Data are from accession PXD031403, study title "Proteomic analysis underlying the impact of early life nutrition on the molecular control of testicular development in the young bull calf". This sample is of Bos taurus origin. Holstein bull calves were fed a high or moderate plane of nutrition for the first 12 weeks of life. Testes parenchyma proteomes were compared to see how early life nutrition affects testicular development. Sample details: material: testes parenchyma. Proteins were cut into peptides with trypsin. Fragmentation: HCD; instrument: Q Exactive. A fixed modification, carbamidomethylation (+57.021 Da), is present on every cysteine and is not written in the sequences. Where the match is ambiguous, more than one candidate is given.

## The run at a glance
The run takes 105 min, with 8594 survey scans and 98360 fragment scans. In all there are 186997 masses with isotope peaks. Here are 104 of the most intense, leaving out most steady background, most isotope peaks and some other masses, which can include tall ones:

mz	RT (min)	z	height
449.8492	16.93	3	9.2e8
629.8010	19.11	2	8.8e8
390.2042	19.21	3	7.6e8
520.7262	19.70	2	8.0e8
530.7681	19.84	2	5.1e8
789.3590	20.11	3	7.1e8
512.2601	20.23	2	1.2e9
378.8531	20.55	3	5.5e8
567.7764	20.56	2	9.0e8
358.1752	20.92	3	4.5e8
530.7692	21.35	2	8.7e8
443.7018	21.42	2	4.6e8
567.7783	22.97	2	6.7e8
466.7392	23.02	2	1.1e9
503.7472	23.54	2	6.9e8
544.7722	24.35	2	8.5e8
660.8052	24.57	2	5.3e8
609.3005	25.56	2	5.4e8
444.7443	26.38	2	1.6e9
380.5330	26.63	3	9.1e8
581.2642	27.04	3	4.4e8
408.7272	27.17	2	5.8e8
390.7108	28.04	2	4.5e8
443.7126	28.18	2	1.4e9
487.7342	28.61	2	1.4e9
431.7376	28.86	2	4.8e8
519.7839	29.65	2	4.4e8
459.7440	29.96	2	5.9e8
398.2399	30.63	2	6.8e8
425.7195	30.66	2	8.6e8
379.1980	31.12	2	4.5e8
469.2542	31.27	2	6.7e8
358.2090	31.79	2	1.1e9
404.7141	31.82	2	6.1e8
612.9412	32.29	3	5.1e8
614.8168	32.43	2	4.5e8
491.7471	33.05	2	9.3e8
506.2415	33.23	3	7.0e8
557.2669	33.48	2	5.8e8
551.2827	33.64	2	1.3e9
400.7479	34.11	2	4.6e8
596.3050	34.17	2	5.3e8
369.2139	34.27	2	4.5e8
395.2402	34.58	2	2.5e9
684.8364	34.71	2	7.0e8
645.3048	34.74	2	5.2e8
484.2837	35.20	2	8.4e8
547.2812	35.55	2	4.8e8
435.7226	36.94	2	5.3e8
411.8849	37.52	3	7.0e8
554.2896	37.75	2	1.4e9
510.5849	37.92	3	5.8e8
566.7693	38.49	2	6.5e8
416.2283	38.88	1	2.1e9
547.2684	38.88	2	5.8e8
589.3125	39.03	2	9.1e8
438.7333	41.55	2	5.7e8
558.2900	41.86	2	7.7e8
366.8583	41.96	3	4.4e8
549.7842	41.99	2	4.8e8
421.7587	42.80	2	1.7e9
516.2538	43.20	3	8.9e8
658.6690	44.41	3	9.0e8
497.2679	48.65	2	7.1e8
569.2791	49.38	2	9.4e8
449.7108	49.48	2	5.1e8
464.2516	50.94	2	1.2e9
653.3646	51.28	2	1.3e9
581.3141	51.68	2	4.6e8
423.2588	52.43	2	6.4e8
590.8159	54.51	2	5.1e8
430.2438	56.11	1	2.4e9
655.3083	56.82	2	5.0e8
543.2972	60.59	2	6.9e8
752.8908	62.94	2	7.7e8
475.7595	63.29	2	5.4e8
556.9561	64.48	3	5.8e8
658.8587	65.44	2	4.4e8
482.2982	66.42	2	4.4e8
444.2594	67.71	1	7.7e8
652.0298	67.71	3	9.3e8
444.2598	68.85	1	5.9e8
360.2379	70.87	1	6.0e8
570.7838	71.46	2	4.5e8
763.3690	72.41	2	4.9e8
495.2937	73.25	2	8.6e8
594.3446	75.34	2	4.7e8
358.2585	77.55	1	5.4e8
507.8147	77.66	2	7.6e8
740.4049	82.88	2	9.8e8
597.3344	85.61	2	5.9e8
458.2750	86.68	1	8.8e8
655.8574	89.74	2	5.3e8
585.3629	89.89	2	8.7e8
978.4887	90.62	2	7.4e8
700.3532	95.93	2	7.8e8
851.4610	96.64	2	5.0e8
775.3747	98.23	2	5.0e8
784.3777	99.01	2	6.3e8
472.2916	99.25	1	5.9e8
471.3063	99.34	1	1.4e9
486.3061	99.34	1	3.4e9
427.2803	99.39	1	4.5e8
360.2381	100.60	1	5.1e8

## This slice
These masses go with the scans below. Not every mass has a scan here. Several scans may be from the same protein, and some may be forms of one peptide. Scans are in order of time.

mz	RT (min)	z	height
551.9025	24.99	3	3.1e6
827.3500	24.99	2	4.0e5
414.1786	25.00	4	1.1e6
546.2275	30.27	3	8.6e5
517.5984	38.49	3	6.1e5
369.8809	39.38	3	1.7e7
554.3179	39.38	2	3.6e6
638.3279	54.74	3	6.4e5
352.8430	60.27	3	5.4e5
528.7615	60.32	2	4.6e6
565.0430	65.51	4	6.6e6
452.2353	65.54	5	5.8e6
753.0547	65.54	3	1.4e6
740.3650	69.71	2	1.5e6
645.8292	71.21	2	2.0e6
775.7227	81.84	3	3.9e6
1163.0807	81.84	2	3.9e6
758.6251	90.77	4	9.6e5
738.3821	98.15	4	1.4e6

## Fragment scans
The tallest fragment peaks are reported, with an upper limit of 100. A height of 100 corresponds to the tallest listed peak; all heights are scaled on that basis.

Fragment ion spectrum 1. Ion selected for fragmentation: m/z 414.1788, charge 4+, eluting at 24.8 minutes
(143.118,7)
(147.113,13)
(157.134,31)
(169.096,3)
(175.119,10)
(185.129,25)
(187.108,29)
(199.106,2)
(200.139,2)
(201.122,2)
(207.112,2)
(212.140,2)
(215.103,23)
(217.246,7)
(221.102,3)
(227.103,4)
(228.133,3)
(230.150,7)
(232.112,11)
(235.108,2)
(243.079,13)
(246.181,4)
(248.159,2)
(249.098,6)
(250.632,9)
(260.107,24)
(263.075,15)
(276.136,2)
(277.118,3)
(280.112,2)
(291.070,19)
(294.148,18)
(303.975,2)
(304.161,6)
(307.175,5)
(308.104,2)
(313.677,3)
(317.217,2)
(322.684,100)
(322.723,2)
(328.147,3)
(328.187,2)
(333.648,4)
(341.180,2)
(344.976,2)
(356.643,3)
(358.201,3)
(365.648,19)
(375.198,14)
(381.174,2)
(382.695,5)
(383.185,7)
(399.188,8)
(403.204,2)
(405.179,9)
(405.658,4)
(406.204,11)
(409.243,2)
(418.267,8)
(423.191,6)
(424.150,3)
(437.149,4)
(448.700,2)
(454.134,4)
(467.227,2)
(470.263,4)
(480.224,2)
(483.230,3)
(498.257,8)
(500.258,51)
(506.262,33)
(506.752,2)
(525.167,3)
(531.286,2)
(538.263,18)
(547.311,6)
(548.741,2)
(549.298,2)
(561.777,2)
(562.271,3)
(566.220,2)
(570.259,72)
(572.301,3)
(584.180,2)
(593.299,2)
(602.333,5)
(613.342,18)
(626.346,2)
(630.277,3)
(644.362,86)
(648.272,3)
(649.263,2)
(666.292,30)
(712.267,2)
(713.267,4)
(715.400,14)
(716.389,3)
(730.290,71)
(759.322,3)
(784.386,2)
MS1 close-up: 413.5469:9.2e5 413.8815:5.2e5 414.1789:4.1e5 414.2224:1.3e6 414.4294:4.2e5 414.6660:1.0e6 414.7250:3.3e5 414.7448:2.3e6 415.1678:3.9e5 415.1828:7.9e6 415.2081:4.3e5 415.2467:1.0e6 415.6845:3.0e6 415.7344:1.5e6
Fragment annotation: 175.12 is y1 +R, 304.16 is y2 +E, 467.23 is y3 +Y, 630.28 is y4 +Y, 759.32 is y5 +E, 448.70 is y6 2+ +H, 548.74 is y8 2+ +AE, 249.10 is b2-NH3
Sequence: QHYEAEHEYYER (0.90)

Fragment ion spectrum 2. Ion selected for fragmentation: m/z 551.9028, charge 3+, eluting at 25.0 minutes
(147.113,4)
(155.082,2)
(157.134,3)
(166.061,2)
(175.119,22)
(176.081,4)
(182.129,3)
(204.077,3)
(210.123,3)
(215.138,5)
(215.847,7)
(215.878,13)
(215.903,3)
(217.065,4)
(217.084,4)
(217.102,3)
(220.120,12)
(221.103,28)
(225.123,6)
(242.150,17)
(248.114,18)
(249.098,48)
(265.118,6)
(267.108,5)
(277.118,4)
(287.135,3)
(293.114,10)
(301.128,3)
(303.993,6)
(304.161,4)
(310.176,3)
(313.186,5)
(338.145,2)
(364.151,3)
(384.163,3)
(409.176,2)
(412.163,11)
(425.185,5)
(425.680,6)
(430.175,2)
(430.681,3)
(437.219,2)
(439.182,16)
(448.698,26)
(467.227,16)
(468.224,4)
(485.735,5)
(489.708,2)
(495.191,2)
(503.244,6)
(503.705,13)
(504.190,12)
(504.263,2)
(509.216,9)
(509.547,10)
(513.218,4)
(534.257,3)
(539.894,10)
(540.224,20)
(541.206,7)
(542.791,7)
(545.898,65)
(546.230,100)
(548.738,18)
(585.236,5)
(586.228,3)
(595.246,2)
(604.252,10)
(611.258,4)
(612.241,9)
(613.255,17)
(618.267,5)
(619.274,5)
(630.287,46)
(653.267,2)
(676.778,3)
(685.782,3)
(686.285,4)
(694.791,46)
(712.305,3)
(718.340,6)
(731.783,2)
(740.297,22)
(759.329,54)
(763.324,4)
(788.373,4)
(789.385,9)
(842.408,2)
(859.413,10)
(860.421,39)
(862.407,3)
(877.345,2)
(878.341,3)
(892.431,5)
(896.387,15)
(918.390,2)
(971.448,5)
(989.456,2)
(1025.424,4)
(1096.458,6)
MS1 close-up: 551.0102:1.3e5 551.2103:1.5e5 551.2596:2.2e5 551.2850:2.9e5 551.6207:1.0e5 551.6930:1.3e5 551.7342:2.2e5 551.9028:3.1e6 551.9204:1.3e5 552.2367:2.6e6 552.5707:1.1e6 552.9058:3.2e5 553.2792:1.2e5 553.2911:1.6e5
Same neutral mass as scan 1, in a different charge state and at about the same time. Shared peaks include that scan's y1, y2, y3, y4, y5, y6 2+ and y8 2+.
Fragment annotation: 175.12 is y1 +R, 304.16 is y2 +E, 467.23 is y3 +Y, 630.29 is y4 +Y, 759.33 is y5 +E, 896.39 is y6 +H, 448.70 is y6 2+, 1025.42 is y7 +E, 513.22 is y7 2+, 1096.46 is y8 +A, 548.74 is y8 2+, 613.26 is y9 2+ +E, 409.18 is y9 3+, 694.79 is y10 2+ +Y, 763.32 is y11 2+ +H, 509.22 is y11 3+, 740.30 is b11 2+, 287.14 is y2-NH3, 604.25 is y9-H2O 2+, 685.78 is y10-H2O 2+, 686.29 is y10-NH3 2+, 248.11 is b2-H2O, 249.10 is b2-NH3, 412.16 is b3-NH3, 540.22 is b4-H2O, 541.21 is b4-NH3, 611.26 is b5-H2O, 612.24 is b5-NH3, 877.35 is b7-H2O, 878.34 is b7-NH3, 439.18 is b7-H2O 2+, 503.71 is b8-H2O 2+, 504.19 is b8-NH3 2+, 585.24 is b9-H2O 2+, 731.78 is b11-NH3 2+, 545.90 is parent-H2O 3+, 546.23 is parent-NH3 3+, 265.12 is internal YE-CO, 267.11 is internal EH, 293.11 is internal YE, 301.13 is internal HY, 338.15 is internal AEH, 364.15 is internal YEA, 430.18 is internal HYE, 509.55 is y11 3+ 13C
Sequence: QHYEAEHEYYER (0.99)
Probably mixed in: LQAAVDGPSDK, 2+, precursor 550.78. Ions: 147.11 is y1, 242.15 is b2, 313.19 is b3, 503.24 is y5, 788.37 is y8, 859.41 is y9

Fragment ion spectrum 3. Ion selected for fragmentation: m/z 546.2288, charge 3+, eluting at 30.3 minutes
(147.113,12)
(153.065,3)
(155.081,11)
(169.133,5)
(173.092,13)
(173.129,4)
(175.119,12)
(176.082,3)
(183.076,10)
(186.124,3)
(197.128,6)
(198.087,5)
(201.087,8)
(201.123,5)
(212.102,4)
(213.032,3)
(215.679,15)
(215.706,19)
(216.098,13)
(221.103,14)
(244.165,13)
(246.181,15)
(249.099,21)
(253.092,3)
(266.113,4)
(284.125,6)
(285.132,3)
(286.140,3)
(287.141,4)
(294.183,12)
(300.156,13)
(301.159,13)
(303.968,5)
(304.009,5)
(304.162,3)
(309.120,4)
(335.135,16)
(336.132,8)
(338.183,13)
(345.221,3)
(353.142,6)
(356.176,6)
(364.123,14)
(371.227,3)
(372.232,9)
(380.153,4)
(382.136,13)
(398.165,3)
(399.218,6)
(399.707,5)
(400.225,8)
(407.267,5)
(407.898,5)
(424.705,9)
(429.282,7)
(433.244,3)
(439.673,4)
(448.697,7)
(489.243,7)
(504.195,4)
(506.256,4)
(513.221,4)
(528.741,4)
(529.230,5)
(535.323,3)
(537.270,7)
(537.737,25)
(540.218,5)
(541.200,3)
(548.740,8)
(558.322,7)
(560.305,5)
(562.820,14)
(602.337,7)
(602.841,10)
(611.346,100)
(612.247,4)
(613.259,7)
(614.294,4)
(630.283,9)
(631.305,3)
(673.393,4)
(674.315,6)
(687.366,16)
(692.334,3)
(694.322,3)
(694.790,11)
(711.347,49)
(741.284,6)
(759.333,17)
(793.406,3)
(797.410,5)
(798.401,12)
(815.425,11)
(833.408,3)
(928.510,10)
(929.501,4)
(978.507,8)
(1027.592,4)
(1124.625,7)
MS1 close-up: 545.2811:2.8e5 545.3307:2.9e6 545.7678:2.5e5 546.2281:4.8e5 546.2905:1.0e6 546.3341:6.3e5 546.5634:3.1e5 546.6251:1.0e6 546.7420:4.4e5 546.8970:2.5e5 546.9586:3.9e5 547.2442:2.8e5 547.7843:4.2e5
Against scan 1, the neutral mass is about 17.02 Da lighter. Recurring here: that scan's y1, y2, y4, y5, y6 2+ and y8 2+.
Fragment annotation: 175.12 is y1 +R, 304.16 is y2 +E, 630.28 is y4 +YY, 759.33 is y5 +E, 448.70 is y6 2+ +H, 513.22 is y7 2+ +E, 548.74 is y8 2+ +A, 613.26 is y9 2+ +E, 694.79 is y10 2+ +Y, 249.10 is b2 +[Gln->pyro-Glu]-QH, 541.20 is b4 +YE, 612.25 is b5 +A, 741.28 is b6 +E, 439.67 is b7 2+ +H, 504.20 is b8 2+ +E, 287.14 is y2-NH3, 221.10 is a2, 540.22 is parent-H2O 3+
Sequence: [Gln->pyro-Glu]-QHYEAEHEYYER (0.99)

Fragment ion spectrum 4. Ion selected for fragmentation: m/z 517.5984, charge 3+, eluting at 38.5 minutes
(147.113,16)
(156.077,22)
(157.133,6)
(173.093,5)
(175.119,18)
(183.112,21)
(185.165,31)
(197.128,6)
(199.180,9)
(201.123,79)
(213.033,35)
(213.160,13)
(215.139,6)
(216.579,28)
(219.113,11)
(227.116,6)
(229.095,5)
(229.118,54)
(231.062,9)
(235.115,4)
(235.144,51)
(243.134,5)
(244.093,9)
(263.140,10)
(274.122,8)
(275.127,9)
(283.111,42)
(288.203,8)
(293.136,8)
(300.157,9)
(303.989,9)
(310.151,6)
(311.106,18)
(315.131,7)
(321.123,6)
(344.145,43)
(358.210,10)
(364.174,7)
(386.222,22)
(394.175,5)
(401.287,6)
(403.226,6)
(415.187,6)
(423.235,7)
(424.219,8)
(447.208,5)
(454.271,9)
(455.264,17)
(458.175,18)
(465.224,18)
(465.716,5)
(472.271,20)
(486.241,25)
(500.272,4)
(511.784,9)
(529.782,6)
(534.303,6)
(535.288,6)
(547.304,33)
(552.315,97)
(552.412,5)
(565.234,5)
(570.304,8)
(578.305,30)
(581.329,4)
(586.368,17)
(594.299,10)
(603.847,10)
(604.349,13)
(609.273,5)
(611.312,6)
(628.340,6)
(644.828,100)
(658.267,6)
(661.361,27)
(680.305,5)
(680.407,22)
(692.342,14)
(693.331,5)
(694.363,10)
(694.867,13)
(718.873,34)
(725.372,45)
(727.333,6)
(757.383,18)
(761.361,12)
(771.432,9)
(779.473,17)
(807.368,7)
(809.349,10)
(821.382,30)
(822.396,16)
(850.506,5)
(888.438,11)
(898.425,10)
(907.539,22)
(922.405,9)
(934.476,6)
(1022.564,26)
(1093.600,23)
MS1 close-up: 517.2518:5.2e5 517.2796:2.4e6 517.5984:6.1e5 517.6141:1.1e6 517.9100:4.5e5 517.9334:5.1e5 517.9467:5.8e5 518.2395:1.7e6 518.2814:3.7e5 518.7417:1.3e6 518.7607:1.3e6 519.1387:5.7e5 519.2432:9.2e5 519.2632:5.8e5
Fragment annotation: 175.12 is y1 +R, 403.23 is y3 +VE, 472.27 is y8 2+, 529.78 is y9 2+ +D, 594.30 is y10 2+ +E, 644.83 is y11 2+ +T, 694.36 is y12 2+ +V, 263.14 is b2 +YV, 447.21 is b7 2+, 235.14 is a2, 694.87 is y12 2+ 13C
Sequence: YVTEDERAALVER (0.90)
Probably mixed in: IDDIADGAVKPPPNK, 3+, precursor 517.28. Ions: 147.11 is y1, 229.12 is b2, 344.15 is b3, 358.21 is y3, 455.26 is y4, 552.32 is y5, 680.41 is y6, 779.47 is y7, 907.54 is y9, 1022.56 is y10, 1093.60 is y11

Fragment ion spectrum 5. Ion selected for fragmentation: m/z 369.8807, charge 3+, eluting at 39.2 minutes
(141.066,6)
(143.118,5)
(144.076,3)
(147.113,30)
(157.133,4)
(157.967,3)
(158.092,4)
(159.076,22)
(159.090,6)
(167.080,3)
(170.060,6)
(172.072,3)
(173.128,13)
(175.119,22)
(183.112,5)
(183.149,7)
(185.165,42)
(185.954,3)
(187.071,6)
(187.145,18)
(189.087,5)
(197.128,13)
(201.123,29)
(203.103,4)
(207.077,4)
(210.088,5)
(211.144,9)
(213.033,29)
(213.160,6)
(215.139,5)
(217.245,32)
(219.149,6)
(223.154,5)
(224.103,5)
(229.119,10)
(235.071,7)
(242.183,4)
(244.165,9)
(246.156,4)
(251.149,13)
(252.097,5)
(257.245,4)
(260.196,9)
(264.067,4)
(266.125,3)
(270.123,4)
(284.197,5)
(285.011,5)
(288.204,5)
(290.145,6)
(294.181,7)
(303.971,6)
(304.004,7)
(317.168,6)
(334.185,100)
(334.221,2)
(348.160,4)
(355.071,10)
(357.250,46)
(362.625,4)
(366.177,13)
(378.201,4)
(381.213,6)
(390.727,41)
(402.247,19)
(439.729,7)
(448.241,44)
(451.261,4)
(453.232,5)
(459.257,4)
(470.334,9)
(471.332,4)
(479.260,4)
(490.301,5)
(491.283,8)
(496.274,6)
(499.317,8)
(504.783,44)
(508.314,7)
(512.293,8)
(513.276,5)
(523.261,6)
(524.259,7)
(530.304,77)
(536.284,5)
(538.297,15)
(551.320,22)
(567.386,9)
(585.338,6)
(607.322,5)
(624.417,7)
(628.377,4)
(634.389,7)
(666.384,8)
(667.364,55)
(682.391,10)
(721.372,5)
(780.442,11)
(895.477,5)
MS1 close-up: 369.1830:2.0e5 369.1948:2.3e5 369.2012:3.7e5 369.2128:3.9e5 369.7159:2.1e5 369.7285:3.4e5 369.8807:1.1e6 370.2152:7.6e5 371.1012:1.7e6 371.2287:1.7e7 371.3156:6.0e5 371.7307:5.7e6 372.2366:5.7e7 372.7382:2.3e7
Fragment annotation: 175.12 is y1 +R, 288.20 is y2 +L, 402.25 is y3 +N, 530.30 is y4 +Q, 667.36 is y5 +H, 334.19 is y5 2+, 780.44 is y6 +I, 390.73 is y6 2+, 895.48 is y7 +D, 448.24 is y7 2+, 504.78 is y8 2+ +L, 213.16 is b2 +VL, 158.09 is y1-NH3, 512.29 is y4-H2O, 513.28 is y4-NH3, 439.73 is y7-NH3 2+, 496.27 is y8-NH3 2+, 185.17 is a2, 201.12 is internal LD-CO, 223.15 is internal IH-CO, 229.12 is internal LD, 251.15 is internal IH, 266.13 is internal HQ, 366.18 is internal DIH
Sequence: VLDIHQNLR (0.99)
Probably mixed in: NGPLPLK, 2+, precursor 369.73. Ions: 147.11 is y1, 172.07 is b2, 260.20 is y2, 357.25 is y3, 470.33 is y4, 479.26 is b5, 567.39 is y5

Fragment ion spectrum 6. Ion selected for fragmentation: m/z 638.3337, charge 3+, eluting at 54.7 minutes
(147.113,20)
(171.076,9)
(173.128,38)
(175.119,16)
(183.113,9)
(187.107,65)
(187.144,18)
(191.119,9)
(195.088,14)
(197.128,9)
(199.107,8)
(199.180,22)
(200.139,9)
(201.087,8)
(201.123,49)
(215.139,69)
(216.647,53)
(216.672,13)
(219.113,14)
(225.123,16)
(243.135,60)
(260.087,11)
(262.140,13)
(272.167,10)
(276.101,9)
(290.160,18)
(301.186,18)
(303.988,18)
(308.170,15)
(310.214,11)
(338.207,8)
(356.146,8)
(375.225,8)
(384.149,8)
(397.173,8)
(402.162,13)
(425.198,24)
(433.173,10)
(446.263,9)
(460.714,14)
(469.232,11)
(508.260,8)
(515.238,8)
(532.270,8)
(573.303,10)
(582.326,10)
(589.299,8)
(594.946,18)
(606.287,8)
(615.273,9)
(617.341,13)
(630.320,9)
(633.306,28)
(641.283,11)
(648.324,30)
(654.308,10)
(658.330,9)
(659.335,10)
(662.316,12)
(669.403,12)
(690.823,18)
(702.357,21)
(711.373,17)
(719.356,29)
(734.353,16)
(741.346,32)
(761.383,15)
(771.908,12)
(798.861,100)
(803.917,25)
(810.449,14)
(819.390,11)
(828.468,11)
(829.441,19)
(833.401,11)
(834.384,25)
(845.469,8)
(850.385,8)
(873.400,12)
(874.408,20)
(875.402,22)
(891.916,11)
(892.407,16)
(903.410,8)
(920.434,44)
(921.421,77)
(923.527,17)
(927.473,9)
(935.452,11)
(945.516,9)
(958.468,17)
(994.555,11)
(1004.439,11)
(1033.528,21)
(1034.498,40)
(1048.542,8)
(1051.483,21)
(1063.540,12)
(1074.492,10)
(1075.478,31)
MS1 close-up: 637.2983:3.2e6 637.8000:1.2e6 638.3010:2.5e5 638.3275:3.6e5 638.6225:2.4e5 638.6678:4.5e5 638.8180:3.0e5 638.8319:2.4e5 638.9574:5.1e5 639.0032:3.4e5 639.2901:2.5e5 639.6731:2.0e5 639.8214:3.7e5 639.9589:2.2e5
Fragment annotation: -
Sequence: unassigned

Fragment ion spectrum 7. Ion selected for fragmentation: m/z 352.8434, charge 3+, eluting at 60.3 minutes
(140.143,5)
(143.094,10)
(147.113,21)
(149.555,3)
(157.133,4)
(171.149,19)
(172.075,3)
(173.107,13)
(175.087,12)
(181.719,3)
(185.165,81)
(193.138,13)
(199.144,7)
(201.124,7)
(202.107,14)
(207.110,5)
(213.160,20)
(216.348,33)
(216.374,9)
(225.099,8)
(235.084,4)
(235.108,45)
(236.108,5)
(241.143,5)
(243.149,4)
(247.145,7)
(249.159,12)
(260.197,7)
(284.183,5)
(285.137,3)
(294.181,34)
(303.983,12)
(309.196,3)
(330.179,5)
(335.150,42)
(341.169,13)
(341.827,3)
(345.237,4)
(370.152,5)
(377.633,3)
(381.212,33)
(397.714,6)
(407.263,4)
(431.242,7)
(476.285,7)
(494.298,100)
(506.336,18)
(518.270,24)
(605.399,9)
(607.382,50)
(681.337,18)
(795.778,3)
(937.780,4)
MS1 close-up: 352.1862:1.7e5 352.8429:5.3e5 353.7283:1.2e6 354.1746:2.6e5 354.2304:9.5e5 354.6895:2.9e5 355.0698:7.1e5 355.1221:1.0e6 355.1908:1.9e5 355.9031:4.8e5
Fragment annotation: 147.11 is y1 +K, 294.18 is y2 +F, 431.24 is y3 +H, 518.27 is y4 +S, 681.34 is y5 +Y, 341.17 is y5 2+, 397.71 is y6 2+ +L, 235.11 is a2
Sequence: DFLYSHFK (0.99)

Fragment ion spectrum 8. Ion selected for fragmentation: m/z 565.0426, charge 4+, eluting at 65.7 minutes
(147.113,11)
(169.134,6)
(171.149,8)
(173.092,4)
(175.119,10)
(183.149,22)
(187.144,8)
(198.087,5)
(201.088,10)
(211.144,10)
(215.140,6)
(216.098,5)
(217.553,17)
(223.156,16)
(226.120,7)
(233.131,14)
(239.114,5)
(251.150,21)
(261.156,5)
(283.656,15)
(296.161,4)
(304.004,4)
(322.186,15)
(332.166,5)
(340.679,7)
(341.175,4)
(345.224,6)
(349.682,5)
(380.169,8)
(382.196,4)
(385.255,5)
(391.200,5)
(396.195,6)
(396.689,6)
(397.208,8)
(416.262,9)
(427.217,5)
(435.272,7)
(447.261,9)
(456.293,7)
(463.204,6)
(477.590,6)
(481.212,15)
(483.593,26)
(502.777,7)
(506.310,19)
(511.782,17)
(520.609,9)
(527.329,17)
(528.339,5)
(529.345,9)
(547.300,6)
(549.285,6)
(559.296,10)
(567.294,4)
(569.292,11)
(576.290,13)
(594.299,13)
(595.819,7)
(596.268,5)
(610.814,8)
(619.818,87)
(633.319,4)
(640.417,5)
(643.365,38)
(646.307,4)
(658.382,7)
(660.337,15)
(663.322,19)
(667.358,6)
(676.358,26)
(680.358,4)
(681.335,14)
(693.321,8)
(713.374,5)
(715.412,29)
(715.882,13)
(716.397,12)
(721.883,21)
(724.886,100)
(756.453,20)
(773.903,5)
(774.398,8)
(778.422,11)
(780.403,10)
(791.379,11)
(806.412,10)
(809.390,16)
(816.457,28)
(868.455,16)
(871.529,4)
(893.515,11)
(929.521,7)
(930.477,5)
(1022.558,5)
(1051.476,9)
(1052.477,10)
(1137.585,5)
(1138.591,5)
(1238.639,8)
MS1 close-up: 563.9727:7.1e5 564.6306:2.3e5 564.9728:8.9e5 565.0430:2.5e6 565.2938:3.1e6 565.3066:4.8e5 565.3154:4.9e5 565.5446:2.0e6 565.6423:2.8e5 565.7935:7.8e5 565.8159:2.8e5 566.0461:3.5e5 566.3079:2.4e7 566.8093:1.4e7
Fragment annotation: 175.12 is y1 +R, 322.19 is y2 +F, 435.27 is y3 +L, 506.31 is y4 +A, 643.37 is y5 +H, 756.45 is y6 +L, 893.52 is y7 +H, 447.26 is y7 2+, 1022.56 is y8 +E, 511.78 is y8 2+, 1137.59 is y9 +D, 569.29 is y9 2+, 1238.64 is y10 +T, 619.82 is y10 2+, 676.36 is y11 2+ +L, 724.89 is y12 2+ +P, 483.59 is y12 3+, 380.17 is b3 +NQH, 481.21 is b4 +T, 594.30 is b5 +L, 681.34 is b6 +S, 341.18 is b6 2+, 809.39 is b7 +Q, 502.78 is y8-H2O 2+, 610.81 is y10-H2O 2+, 667.36 is y11-H2O 2+, 715.88 is y12-H2O 2+, 780.40 is y13-NH3 2+, 930.48 is y16-H2O 2+, 463.20 is b4-H2O, 576.29 is b5-H2O, 663.32 is b6-H2O, 332.17 is b6-H2O 2+, 791.38 is b7-H2O, 396.20 is b7-H2O 2+, 396.69 is b7-NH3 2+, 183.15 is internal PL-CO, 187.14 is internal TL-CO, 198.09 is internal SQ-H2O, 211.14 is internal PL, 215.14 is internal TL, 216.10 is internal SQ, 223.16 is internal HL-CO, 226.12 is internal QP, 239.11 is internal HT, 251.15 is internal HL, 427.22 is internal PLTD, 693.32 is internal PLTDEH, 1138.59 is y9 13C
Sequence: NQHTLSQPLTDEHLHALFR (0.99)

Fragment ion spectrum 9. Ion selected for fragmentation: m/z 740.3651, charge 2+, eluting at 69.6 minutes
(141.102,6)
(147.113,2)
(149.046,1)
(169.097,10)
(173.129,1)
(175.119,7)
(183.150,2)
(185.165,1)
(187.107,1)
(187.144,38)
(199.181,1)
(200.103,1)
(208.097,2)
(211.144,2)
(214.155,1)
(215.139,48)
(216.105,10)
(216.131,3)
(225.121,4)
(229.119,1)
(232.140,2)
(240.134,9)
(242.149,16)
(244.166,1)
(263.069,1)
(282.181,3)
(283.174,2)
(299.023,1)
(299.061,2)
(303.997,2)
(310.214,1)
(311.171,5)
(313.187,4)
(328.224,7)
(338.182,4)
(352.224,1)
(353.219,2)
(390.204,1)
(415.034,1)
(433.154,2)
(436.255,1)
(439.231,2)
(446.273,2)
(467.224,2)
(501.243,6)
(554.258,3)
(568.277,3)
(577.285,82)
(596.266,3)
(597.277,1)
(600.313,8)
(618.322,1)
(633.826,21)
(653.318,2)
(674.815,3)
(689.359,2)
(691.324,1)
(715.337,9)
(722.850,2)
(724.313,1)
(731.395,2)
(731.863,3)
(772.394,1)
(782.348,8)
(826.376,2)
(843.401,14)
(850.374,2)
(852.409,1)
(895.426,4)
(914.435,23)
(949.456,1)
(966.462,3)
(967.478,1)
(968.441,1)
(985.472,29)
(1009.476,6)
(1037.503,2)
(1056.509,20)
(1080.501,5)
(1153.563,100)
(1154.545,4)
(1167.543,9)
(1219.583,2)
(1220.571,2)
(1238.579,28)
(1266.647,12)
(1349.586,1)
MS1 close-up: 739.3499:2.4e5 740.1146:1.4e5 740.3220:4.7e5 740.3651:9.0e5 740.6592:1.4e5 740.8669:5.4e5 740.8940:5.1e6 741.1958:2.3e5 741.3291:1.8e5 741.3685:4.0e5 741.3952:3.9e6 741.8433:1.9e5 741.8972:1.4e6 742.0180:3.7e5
Fragment annotation: 175.12 is y1 +R, 338.18 is y2 +Y, 467.22 is y3 +E, 596.27 is y4 +E, 782.35 is y5 +W, 895.43 is y6 +L, 1009.48 is y7 +N, 1080.50 is y8 +A, 1167.54 is y9 +S, 1238.58 is y10 +A, 242.15 is b2 +LQ, 313.19 is b3 +A, 1220.57 is y10-H2O, 674.82 is y11-H2O 2+, 225.12 is b2-NH3, 568.28 is b6-NH3, 214.16 is a2
Sequence: LQASANLWEEYR (0.99)
Probably mixed in: TILPAAAQDVYYR, 2+, precursor 740.89. Ions: 215.14 is b2, 328.22 is b3, 501.24 is y3, 600.31 is y4, 715.34 is y5, 843.40 is y6, 914.44 is y7, 985.47 is y8, 1056.51 is y9, 1153.56 is y10, 1266.65 is y11

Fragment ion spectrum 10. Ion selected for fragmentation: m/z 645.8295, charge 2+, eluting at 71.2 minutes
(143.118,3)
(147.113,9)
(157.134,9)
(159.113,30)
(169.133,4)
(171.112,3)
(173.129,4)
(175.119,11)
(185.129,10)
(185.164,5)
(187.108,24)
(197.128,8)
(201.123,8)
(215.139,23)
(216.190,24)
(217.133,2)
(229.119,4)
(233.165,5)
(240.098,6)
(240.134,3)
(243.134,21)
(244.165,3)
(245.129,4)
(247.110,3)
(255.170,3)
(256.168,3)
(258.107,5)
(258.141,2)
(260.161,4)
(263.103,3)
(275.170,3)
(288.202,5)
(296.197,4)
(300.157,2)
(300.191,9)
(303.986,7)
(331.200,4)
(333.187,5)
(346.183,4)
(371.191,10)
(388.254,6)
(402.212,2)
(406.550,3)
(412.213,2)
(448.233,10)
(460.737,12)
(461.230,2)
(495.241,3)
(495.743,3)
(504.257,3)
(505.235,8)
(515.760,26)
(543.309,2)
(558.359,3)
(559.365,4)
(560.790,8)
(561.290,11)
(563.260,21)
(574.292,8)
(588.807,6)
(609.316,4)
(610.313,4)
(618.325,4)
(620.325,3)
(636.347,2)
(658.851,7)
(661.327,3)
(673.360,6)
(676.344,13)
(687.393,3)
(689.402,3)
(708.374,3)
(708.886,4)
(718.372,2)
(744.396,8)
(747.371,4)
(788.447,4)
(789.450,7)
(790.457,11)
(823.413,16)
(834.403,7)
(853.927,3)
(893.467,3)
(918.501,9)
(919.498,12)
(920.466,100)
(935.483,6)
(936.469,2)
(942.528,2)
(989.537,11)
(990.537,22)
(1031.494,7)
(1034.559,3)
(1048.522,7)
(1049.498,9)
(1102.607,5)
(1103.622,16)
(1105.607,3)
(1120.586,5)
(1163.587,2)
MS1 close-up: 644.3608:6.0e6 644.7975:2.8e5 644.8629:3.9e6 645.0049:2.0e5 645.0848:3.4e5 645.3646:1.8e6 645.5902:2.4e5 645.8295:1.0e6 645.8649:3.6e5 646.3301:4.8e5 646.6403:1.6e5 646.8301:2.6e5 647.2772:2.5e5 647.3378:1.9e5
Fragment annotation: 175.12 is y1 +R, 288.20 is y2 +I, 448.23 is y3 +C, 563.26 is y4 +D, 676.34 is y5 +I, 823.41 is y6 +F, 412.21 is y6 2+, 920.47 is y7 +P, 460.74 is y7 2+, 1048.52 is y8 +Q, 243.13 is b2 +LE, 371.19 is b3 +Q, 1031.49 is y8-NH3, 515.76 is y8-H2O 2+, 215.14 is a2
Sequence: LEQPFIDCIR (0.99)

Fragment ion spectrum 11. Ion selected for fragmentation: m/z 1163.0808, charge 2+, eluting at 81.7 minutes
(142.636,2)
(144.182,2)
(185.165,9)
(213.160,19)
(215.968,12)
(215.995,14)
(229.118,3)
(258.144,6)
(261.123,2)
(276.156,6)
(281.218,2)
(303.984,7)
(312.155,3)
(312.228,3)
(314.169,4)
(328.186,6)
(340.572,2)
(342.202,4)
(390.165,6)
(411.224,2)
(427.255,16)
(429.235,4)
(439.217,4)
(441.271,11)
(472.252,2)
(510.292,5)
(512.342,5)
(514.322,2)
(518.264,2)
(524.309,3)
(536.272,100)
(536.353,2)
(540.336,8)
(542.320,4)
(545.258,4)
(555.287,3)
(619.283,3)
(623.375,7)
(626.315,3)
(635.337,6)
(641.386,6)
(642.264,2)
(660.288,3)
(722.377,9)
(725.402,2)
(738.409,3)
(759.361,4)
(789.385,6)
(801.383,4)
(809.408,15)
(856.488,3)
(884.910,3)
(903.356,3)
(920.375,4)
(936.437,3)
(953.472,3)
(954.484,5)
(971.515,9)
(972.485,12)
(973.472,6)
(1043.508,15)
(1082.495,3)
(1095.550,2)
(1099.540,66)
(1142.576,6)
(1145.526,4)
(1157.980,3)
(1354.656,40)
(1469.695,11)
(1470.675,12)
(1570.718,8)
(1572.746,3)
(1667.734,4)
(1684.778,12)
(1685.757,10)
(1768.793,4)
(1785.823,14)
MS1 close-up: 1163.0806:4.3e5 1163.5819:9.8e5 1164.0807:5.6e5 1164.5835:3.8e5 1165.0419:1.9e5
Fragment annotation: 276.16 is y2 +EK, 439.22 is y3 +Y, 536.27 is y4 +P, 635.34 is y5 +V, 722.38 is y6 +S, 809.41 is y7 +S, 972.49 is y8 +Y, 1043.51 is y9 +A, 1142.58 is y10 +V, 1354.66 is y12 +PD, 1469.70 is y13 +D, 1570.72 is y14 +T, 1684.78 is y15 +N, 1785.82 is y16 +T, 213.16 is b2 +LV, 312.23 is b3 +V, 427.26 is b4 +D, 540.34 is b5 +L, 641.39 is b6 +T, 856.49 is b8 +NT, 971.52 is b9 +D, 258.14 is y2-H2O, 518.26 is y4-H2O, 1667.73 is y15-NH3, 1768.79 is y16-NH3, 884.91 is y16-NH3 2+, 623.38 is b6-H2O, 738.41 is b7-NH3, 954.48 is b9-NH3, 185.17 is a2, 512.34 is a5, 229.12 is internal DL, 261.12 is internal PY, 312.16 is internal PDV, 328.19 is internal VDL, 390.17 is internal PYE, 429.24 is internal VDLT
Sequence: LVVDLTNTDPDVAYSSVPYEK (0.99)

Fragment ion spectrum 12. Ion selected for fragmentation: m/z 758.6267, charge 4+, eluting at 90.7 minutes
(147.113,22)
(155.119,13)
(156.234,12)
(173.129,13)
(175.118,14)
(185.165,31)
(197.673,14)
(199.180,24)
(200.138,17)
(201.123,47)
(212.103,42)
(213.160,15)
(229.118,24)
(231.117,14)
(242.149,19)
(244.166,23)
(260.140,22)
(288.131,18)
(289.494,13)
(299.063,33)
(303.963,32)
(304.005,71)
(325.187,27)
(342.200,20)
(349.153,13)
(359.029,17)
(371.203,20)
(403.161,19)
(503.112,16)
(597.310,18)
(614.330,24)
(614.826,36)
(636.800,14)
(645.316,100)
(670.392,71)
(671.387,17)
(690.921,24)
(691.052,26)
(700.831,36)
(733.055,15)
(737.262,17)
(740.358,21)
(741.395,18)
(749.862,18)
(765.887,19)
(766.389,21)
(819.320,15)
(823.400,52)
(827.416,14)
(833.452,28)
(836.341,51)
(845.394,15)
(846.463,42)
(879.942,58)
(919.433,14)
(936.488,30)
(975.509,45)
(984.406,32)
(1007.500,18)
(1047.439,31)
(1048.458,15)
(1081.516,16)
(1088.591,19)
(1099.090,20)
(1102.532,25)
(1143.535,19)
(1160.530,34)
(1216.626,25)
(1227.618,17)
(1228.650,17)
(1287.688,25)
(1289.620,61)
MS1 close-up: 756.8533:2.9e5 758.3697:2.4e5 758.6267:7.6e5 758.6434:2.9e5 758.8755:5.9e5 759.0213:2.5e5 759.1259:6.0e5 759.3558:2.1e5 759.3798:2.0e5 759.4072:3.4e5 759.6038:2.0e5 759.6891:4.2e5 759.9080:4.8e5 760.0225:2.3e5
Fragment annotation: 147.11 is y1 +K, 371.20 is y3 +SH, 1289.62 is y12, 645.32 is y12 2+, 765.89 is y14 2+ +IQ, 823.40 is y15 2+ +D, 879.94 is y16 2+ +L, 936.49 is y17 2+ +I, 836.34 is b8, 1047.44 is b10 +PN, 1160.53 is b11 +I, 636.80 is y12-NH3 2+, 700.83 is y13-NH3 2+, 819.32 is b8-NH3, 212.10 is internal PGG, 325.19 is internal QVP, 342.20 is internal ILD, 349.15 is internal GYQ, 766.39 is y14 2+ 13C
Sequence: DSGEGYQVPNIILDIQPGGNHVIEDSHK (0.90)

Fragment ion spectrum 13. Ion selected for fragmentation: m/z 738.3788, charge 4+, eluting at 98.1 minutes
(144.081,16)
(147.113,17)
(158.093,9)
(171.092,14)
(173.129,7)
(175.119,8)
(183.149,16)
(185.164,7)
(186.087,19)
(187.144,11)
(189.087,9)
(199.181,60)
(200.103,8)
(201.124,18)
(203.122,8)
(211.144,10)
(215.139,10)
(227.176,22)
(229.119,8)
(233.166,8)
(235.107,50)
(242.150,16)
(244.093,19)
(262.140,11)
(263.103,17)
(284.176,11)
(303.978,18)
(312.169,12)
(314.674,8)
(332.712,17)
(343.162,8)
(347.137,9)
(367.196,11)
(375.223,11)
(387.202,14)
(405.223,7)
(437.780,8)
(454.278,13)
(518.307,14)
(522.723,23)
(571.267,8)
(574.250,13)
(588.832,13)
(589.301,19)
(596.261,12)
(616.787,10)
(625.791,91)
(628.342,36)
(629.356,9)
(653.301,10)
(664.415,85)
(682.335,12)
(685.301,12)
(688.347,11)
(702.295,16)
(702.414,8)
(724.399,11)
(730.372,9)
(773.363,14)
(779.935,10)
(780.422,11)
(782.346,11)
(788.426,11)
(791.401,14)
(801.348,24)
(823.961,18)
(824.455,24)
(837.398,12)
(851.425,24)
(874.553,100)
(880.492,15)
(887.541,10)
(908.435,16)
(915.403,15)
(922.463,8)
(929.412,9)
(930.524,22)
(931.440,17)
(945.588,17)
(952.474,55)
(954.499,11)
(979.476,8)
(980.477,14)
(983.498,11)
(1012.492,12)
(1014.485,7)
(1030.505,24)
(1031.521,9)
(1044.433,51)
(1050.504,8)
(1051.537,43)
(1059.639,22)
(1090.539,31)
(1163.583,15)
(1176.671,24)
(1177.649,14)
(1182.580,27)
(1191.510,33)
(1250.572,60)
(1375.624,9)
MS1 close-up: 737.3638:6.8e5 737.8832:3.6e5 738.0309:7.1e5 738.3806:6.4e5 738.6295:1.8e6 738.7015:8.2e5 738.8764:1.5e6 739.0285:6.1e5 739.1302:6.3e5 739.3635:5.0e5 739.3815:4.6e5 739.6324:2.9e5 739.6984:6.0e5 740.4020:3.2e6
Fragment annotation: 147.11 is y1 +K, 454.28 is y4 +GHI, 664.42 is y6 +PL, 332.71 is y6 2+, 874.55 is y8 +PL, 437.78 is y8 2+, 945.59 is y9 +A, 1059.64 is y10 +N, 724.40 is y13 2+ +M[Oxidation]LQ, 788.43 is y14 2+ +Q, 823.96 is y15 2+ +A, 880.49 is y16 2+ +L, 263.10 is b2 +DF, 702.30 is b6, 801.35 is b7 +V, 915.40 is b8 +N, 1044.43 is b9 +E, 522.72 is b9 2+, 1191.51 is b10 +F, 596.26 is b10 2+, 1375.62 is b12 +LA, 779.94 is y14-NH3 2+, 235.11 is a2, 773.36 is a7, 343.16 is internal VNE, 347.14 is internal AQM[Oxidation], 405.22 is internal PLGH, 518.31 is internal PLGHI
Sequence: DFSSHQVNEFLAQM[Oxidation]LQNAPLPLGHIK (0.99)

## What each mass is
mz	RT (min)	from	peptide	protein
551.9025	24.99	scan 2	QHYEAEHEYYER	EPM2AIP1
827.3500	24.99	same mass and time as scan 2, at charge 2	QHYEAEHEYYER	EPM2AIP1
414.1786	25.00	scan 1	QHYEAEHEYYER	EPM2AIP1
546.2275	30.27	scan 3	[Gln->pyro-Glu]-QHYEAEHEYYER	EPM2AIP1
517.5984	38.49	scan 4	YVTEDERAALVER	EPM2AIP1
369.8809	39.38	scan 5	VLDIHQNLR	EPM2AIP1
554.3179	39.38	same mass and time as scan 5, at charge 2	VLDIHQNLR	EPM2AIP1
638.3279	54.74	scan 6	unknown	-
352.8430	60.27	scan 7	DFLYSHFK	LTA4H
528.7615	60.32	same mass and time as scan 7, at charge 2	DFLYSHFK	LTA4H
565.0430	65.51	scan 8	NQHTLSQPLTDEHLHALFR	EPM2AIP1
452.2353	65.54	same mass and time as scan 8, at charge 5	NQHTLSQPLTDEHLHALFR	EPM2AIP1
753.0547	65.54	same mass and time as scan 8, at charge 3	NQHTLSQPLTDEHLHALFR	EPM2AIP1
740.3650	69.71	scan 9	LQASANLWEEYR	EPM2AIP1
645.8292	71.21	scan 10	LEQPFIDCIR	PREPL
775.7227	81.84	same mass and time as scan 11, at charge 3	LVVDLTNTDPDVAYSSVPYEK	LTA4H
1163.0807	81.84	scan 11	LVVDLTNTDPDVAYSSVPYEK	LTA4H
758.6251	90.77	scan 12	DSGEGYQVPNIILDIQPGGNHVIEDSHK	PREPL
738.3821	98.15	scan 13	DFSSHQVNEFLAQM[Oxidation]LQNAPLPLGHIK	LTA4H

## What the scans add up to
- Scans 1, 2, 3, 4, 5, 8 and 9: 5 peptides of EPM2A interacting protein 1 (EPM2AIP1, A0AAA9T2N9). These scans cover residues 56-80, 155-163, 511-522 and 568-586 of its 608 residues.
- Scans 7, 11 and 13: 3 peptides of Leukotriene A-4 hydrolase (LTA4H, Q3SZH7). These scans cover residues 366-386, 427-434 and 494-519 of its 611 residues.
- Scans 10 and 12: 2 peptides of Prolyl endopeptidase (PREPL, F1MZK8). These scans cover residues 153-162 and 670-697 of its 727 residues.